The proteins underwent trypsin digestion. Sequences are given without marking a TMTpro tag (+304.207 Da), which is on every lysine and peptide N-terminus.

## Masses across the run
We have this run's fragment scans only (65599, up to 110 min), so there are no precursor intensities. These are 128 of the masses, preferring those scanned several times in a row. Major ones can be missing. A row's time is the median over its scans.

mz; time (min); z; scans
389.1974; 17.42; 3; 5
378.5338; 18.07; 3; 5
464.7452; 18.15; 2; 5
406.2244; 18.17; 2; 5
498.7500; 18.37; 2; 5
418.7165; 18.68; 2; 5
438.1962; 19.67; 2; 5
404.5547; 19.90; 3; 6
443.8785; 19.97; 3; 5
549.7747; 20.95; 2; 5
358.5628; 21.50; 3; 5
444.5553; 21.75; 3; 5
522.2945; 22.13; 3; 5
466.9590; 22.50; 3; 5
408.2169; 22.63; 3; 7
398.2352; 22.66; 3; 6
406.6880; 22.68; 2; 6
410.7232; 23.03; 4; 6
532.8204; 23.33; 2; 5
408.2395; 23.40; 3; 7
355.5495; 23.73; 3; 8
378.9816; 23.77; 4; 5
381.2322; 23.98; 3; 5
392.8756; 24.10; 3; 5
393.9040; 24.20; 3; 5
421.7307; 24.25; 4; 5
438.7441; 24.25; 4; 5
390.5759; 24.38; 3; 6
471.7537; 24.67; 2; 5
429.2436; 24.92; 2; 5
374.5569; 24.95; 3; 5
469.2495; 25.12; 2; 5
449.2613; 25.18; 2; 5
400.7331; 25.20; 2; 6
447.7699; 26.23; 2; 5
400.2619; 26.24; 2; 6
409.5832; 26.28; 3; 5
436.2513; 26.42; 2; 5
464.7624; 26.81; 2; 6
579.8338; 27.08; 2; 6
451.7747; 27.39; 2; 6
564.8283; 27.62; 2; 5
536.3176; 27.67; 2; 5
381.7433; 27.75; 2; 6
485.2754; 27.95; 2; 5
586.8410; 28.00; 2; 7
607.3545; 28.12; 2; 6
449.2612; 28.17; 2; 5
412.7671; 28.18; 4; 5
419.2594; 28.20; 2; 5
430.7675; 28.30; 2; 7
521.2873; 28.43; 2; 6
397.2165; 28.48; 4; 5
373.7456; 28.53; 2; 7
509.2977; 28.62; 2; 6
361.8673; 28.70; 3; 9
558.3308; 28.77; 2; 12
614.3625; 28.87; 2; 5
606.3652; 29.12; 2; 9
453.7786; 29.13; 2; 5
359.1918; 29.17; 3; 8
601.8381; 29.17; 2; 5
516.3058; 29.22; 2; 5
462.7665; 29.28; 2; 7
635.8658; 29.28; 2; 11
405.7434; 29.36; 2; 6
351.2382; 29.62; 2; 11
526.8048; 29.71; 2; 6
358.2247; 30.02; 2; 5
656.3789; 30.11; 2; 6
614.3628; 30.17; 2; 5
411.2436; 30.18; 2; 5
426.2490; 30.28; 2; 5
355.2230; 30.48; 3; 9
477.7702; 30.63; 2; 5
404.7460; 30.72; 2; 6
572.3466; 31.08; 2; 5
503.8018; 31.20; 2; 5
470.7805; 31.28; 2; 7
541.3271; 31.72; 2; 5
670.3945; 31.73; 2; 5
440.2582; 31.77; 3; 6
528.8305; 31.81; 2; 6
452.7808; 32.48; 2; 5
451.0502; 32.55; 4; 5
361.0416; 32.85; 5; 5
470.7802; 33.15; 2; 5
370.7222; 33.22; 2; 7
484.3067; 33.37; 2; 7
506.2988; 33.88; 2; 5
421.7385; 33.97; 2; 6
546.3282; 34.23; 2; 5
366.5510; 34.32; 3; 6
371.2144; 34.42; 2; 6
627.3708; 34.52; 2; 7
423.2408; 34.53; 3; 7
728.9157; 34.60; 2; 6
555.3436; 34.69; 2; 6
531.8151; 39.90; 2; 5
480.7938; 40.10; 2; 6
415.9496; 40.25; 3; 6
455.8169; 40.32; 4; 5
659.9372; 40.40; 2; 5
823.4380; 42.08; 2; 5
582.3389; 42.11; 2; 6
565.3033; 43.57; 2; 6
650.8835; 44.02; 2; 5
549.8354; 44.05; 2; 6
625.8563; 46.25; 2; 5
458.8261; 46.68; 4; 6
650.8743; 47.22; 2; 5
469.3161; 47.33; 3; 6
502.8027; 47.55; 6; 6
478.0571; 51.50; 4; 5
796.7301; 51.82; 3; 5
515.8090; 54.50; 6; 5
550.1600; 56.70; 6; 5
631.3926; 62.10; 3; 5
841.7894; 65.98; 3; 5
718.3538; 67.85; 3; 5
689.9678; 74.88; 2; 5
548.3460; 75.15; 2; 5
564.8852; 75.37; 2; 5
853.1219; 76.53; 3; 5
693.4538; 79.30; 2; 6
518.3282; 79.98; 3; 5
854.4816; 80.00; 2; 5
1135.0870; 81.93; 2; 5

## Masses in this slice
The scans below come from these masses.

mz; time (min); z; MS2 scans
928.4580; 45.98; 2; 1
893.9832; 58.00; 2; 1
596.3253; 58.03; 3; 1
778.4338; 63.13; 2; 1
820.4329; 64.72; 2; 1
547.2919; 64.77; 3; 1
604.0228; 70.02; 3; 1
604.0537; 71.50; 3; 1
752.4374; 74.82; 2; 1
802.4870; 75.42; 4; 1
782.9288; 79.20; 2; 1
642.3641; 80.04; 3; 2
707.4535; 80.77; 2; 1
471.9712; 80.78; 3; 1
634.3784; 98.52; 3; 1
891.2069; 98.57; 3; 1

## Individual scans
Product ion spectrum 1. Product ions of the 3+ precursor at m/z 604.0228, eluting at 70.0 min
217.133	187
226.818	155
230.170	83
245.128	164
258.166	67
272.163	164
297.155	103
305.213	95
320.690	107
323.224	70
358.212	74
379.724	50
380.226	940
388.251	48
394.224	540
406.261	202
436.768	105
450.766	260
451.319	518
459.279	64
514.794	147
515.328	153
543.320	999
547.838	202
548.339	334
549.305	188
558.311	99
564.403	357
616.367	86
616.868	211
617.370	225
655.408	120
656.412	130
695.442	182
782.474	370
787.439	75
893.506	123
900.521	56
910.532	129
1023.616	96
Fragment assignments: 451.319 y1 | 564.403 y2 | 695.442 y3 | 782.474 y4 | 910.532 y5 | 1023.616 y6 | 406.261 b1 | 543.320 b2 | 272.163 b2++ | 320.690 b3++ | 787.439 b4 | 394.224 b4++ | 900.521 b5 | 450.766 b5++ | 514.794 b6++ | 558.311 b7++ | 893.506 y5-NH3 | 549.305 b7-H2O++ | 515.328 a2 | 217.133 int PF-CO | 245.128 int PF | 358.212 int PFL | 305.213 tag ion
Peptide call: THPFLQSMLK (confidence 99%)

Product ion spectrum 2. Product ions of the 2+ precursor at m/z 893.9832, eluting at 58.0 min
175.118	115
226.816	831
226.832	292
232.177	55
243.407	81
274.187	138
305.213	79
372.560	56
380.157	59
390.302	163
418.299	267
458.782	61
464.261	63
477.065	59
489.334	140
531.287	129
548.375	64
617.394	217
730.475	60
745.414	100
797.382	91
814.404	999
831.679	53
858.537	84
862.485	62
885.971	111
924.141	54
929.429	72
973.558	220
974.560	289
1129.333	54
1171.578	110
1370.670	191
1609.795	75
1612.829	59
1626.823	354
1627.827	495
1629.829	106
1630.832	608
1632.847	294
Fragment assignments: 175.118 y1 | 274.187 y2 | 531.287 y4 | 814.404 y7 | 929.429 y8 | 418.299 b1 | 489.334 b2 | 617.394 b3 | 730.475 b4 | 858.537 b5 | 973.558 b6 | 797.382 y7-NH3 | 390.302 a1 | 305.213 tag ion
Peptide call: LAQLQDGPEQEVR (confidence 99%)

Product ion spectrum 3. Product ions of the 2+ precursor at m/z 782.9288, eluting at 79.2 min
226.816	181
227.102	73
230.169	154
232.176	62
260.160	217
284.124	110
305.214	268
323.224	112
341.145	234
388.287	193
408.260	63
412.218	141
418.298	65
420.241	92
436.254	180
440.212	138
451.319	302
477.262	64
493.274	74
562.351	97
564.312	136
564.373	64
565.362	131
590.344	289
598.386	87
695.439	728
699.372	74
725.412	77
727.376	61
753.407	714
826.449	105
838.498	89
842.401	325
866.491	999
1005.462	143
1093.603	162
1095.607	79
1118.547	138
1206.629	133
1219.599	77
Fragment assignments: 260.160 y2 | 699.372 y7 | 420.241 b1 | 477.262 b2 | 590.344 b3 | 753.407 b4 | 866.491 b5 | 1206.629 b9 | 562.351 a3 | 725.412 a4 | 838.498 a5 | 284.124 int PEG | 341.145 int PEGG | 440.212 int PEGGV | 305.214 tag ion
Peptide call: DGIYLPEGGVIQ (confidence 99%)

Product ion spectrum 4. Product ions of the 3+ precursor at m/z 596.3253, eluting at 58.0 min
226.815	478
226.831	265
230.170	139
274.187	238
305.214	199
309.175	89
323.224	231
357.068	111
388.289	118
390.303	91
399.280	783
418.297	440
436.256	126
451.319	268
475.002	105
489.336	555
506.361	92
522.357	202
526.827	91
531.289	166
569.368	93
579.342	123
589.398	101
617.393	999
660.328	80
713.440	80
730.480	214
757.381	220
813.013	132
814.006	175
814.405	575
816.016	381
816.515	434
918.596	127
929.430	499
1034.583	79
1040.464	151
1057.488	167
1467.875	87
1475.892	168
Same neutral mass as scan 2, in a different charge state and at about the same time. The peaks in common include scan 2's b1, b2, b3, b4, y2, y4, y7 and y8.
Fragment assignments: 274.187 y2 | 531.289 y4 | 660.328 y5 | 757.381 y6 | 814.405 y7 | 929.430 y8 | 1057.488 y9 | 418.297 b1 | 489.336 b2 | 617.393 b3 | 730.480 b4 | 1040.464 y9-NH3 | 390.303 a1 | 589.398 a3 | 305.214 tag ion
Peptide call: LAQLQDGPEQEVR (confidence 99%)

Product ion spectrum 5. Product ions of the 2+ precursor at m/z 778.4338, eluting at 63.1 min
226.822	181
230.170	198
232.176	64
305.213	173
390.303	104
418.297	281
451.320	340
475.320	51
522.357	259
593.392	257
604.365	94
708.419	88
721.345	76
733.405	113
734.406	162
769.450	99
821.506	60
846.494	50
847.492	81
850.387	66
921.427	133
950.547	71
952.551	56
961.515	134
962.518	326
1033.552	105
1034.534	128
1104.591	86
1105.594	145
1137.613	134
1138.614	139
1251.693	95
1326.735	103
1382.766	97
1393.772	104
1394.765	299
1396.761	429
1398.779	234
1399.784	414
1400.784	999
Fragment assignments: 451.320 y1 | 522.357 y2 | 950.547 y6 | 721.345 b3 | 850.387 b4 | 921.427 b5 | 305.213 tag ion
Peptide call: WDDEAIAK (confidence 90%)
Another precursor seems to contribute: LGEELDAAK (2+, m/z 777.45): 475.320 b2 | 593.392 y3 | 604.365 b3 | 708.419 y4 | 733.405 b4 | 821.506 y5 | 846.494 b5 | 961.515 b6

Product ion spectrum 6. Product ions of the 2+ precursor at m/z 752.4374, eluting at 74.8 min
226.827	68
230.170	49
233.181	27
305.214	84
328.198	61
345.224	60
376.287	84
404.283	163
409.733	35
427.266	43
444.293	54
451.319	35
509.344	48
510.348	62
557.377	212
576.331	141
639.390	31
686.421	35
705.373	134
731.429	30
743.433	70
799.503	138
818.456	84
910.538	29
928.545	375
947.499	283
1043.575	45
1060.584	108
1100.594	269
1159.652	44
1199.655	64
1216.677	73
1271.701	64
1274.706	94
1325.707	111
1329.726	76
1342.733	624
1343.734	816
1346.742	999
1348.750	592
Fragment assignments: 345.224 y3 | 444.293 y4 | 557.377 y5 | 686.421 y6 | 799.503 y7 | 928.545 y8 | 1043.575 y9 | 1100.594 y10 | 404.283 b1 | 576.331 b3 | 705.373 b4 | 818.456 b5 | 947.499 b6 | 1060.584 b7 | 1159.652 b8 | 1216.677 b9 | 328.198 y3-NH3 | 427.266 y4-NH3 | 910.538 y8-H2O | 376.287 a1 | 743.433 p-H2O++ | 305.214 tag ion
Peptide call: VGDEIEIVGIR (confidence 99%)

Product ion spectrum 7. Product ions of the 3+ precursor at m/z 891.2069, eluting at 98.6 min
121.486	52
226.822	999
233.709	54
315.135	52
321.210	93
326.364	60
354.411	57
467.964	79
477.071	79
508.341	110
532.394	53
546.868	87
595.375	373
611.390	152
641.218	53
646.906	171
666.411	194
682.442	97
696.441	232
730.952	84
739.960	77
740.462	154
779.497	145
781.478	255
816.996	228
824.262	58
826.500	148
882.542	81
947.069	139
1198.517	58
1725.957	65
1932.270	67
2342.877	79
Fragment assignments: 508.341 y2 | 595.375 y3 | 666.411 y4 | 779.497 y5 | 546.868 b4++ | 611.390 b5++ | 646.906 b6++ | 696.441 b7++ | 739.960 b8++ | 882.542 b11++ | 947.069 b12++ | 730.952 b8-H2O++ | 781.478 b9-H2O++ | 816.996 b10-H2O++
Peptide call: KILEEAVSTALELASGK (confidence 99%)

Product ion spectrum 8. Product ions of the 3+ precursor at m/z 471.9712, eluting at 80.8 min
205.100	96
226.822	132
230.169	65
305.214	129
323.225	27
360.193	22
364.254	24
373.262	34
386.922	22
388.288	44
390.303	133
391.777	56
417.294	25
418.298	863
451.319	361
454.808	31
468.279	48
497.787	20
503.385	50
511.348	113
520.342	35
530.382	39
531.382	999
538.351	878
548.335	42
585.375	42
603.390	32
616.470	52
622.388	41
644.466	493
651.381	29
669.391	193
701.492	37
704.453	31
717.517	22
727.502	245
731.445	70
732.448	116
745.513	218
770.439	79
Fragment assignments: 451.319 y1 | 538.351 y2 | 669.391 y3 | 770.439 y4 | 418.298 b1 | 531.382 b2 | 644.466 b3 | 745.513 b4 | 520.342 y2-H2O | 651.381 y3-H2O | 727.502 b4-H2O | 390.303 a1 | 503.385 a2 | 616.470 a3 | 717.517 a4 | 305.214 tag ion
Peptide call: LLLTMSK (confidence 99%)

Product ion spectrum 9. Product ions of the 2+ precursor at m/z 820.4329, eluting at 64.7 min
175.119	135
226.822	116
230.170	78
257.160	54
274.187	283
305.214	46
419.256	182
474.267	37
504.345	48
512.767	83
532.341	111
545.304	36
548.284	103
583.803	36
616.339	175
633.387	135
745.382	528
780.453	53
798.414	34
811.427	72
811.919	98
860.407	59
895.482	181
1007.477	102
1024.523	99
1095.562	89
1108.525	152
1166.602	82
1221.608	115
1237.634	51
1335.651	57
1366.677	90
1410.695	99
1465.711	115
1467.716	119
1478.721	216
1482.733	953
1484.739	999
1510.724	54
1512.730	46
Fragment assignments: 175.119 y1 | 274.187 y2 | 474.267 y4 | 545.304 y5 | 616.339 y6 | 745.382 y7 | 860.407 y8 | 1007.477 y9 | 1108.525 y10 | 1221.608 y11 | 419.256 b1 | 532.341 b2 | 633.387 b3 | 780.453 b4 | 895.482 b5 | 1024.523 b6 | 1095.562 b7 | 1166.602 b8 | 1237.634 b9 | 1366.677 b10 | 257.160 y2-NH3 | 504.345 a2 | 811.427 p-H2O++ | 811.919 p-NH3++ | 305.214 tag ion
Peptide call: NLTFDEAAAEVR (confidence 99%)

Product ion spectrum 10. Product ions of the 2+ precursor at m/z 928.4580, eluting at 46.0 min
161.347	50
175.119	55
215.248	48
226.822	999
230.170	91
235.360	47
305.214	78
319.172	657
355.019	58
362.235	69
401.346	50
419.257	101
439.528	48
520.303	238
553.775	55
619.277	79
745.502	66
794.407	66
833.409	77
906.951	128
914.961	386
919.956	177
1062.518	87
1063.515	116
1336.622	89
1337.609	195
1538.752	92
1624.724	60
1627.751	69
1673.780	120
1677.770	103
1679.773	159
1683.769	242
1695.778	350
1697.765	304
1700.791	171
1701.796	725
Fragment assignments: none made
Peptide call: unassigned

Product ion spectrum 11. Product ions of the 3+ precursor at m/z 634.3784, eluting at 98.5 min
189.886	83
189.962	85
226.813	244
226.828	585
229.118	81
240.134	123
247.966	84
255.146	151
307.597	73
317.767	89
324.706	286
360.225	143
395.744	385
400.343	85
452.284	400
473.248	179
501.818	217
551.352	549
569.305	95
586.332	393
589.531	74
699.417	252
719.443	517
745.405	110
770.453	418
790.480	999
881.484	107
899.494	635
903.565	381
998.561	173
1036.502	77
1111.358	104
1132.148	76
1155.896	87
Fragment assignments: 473.248 y4 | 586.332 y5 | 699.417 y6 | 770.453 y7 | 899.494 y8 | 998.561 y9 | 452.284 b1 | 551.352 b2 | 719.443 b4 | 790.480 b5 | 903.565 b6 | 255.146 y2-NH3 | 569.305 y5-NH3 | 881.484 y8-H2O | 229.118 int VE | 240.134 int PAA
Peptide call: FVPAALVEAILNSPR (confidence 99%)

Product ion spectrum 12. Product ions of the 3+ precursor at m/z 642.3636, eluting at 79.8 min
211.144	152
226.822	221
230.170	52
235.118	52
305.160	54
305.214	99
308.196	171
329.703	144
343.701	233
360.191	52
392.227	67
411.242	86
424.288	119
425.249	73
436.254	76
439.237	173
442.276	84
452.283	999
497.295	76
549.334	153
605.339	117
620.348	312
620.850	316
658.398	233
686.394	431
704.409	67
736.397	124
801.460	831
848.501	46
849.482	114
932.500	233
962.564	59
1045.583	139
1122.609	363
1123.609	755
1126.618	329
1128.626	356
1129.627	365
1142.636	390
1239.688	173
Fragment assignments: 442.276 y4 | 605.339 y5 | 704.409 y6 | 801.460 y7 | 932.500 y8 | 1045.583 y9 | 1142.636 y10 | 1239.688 y11 | 620.348 y11++ | 452.283 b1 | 549.334 b2 | 686.394 b3 | 343.701 b3++ | 392.227 b4++ | 497.295 b6++ | 425.249 y4-NH3 | 424.288 a1 | 658.398 a3 | 211.144 int PL | 235.118 int PH | 308.196 int PPL | 360.191 int PVY | 439.237 int PPLM | 305.214 tag ion | 620.850 y11++ 13C
Peptide call: FPHPPLMPVYPVAR (confidence 99%)

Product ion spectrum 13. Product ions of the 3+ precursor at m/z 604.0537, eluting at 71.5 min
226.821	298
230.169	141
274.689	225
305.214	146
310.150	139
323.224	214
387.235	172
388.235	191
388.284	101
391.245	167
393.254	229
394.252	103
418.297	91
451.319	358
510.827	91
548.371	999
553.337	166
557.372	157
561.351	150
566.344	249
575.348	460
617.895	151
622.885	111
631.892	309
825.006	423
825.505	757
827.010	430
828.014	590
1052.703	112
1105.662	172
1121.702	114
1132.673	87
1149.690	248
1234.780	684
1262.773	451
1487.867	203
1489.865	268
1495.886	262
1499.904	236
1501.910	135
Fragment assignments: 451.319 y1 | 548.371 y2 | 274.689 y2++ | 418.297 b1 | 1149.690 b7 | 575.348 b7++ | 1262.773 b8 | 631.892 b8++ | 561.351 y7-H2O++ | 557.372 b2-NH3 | 1132.673 b7-NH3 | 566.344 b7-H2O++ | 622.885 b8-H2O++ | 1121.702 a7 | 1234.780 a8 | 305.214 tag ion
Peptide call: LRPYTTILPK (confidence 50%)

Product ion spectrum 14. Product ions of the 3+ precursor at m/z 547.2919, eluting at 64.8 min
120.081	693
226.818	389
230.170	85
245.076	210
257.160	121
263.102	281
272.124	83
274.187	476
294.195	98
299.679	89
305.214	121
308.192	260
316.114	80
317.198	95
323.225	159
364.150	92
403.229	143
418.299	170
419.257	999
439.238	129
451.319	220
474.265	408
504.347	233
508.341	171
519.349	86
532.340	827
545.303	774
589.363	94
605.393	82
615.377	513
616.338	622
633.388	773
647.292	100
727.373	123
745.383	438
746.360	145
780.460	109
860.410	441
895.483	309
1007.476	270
The same neutral mass as scan 9, at another charge and at about the same time. Recurring here: that scan's b5, y2, y4, y5, y6, y7, y8 and y9.
Fragment assignments: 274.187 y2 | 403.229 y3 | 474.265 y4 | 545.303 y5 | 616.338 y6 | 745.383 y7 | 860.410 y8 | 1007.476 y9 | 419.257 b1 | 532.340 b2 | 633.388 b3 | 780.460 b4 | 895.483 b5 | 257.160 y2-NH3 | 727.373 y7-H2O | 615.377 b3-H2O | 504.347 a2 | 605.393 a3 | 245.076 int DE | 263.102 int FD | 272.124 int EAA | 316.114 int DEA | 364.150 int TFD | 120.081 imm F | 305.214 tag ion
Peptide call: NLTFDEAAAEVR (confidence 99%)

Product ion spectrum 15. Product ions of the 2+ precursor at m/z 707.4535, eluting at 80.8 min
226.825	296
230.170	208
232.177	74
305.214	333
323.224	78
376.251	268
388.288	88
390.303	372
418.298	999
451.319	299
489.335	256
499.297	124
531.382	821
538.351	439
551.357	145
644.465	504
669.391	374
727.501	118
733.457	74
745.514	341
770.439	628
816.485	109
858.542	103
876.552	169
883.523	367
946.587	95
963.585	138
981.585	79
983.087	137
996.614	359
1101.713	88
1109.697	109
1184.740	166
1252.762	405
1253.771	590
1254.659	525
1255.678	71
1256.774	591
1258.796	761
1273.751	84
Same neutral mass as scan 8, at another charge and at about the same time. Recurring here: that scan's b1, b2, b3, b4, y1, y2, y3 and y4.
Fragment assignments: 451.319 y1 | 538.351 y2 | 669.391 y3 | 770.439 y4 | 883.523 y5 | 996.614 y6 | 418.298 b1 | 531.382 b2 | 644.465 b3 | 745.514 b4 | 876.552 b5 | 963.585 b6 | 727.501 b4-H2O | 858.542 b5-H2O | 390.303 a1 | 305.214 tag ion
Peptide call: LLLTMSK (confidence 99%)

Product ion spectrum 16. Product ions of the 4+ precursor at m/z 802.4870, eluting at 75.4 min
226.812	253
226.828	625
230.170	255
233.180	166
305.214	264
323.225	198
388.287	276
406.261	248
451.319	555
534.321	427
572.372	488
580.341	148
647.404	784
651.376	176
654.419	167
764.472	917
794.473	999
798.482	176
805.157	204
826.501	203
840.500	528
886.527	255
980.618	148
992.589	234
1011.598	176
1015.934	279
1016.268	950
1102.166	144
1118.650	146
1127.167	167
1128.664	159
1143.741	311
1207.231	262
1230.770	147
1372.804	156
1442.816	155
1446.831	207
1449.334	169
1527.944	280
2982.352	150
Fragment assignments: 451.319 y1 | 1143.741 y4 | 572.372 y4++ | 1230.770 y5 | 1527.944 y8 | 764.472 y8++ | 980.618 y9++ | 1102.166 y11++ | 1207.231 y13++ | 805.157 y13+++ | 406.261 b1 | 534.321 b2 | 647.404 b3 | 794.473 b4 | 1118.650 b7 | 840.500 b9++ | 886.527 int PLNEK | 305.214 tag ion
Peptide call: TQLFPLNEKPSLSPYKK (confidence 99%)

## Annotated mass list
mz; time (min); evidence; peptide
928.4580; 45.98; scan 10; unlabelled
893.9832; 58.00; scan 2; LAQLQDGPEQEVR
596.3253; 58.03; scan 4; LAQLQDGPEQEVR
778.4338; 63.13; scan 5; WDDEAIAK
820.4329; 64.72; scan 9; NLTFDEAAAEVR
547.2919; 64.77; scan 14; NLTFDEAAAEVR
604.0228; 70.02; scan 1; THPFLQSMLK
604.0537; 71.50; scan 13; LRPYTTILPK (uncertain)
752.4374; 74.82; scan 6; VGDEIEIVGIR
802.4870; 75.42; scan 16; TQLFPLNEKPSLSPYKK
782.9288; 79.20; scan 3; DGIYLPEGGVIQ
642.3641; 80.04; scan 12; FPHPPLMPVYPVAR
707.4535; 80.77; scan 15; LLLTMSK
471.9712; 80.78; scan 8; LLLTMSK
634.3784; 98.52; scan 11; FVPAALVEAILNSPR
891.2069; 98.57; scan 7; KILEEAVSTALELASGK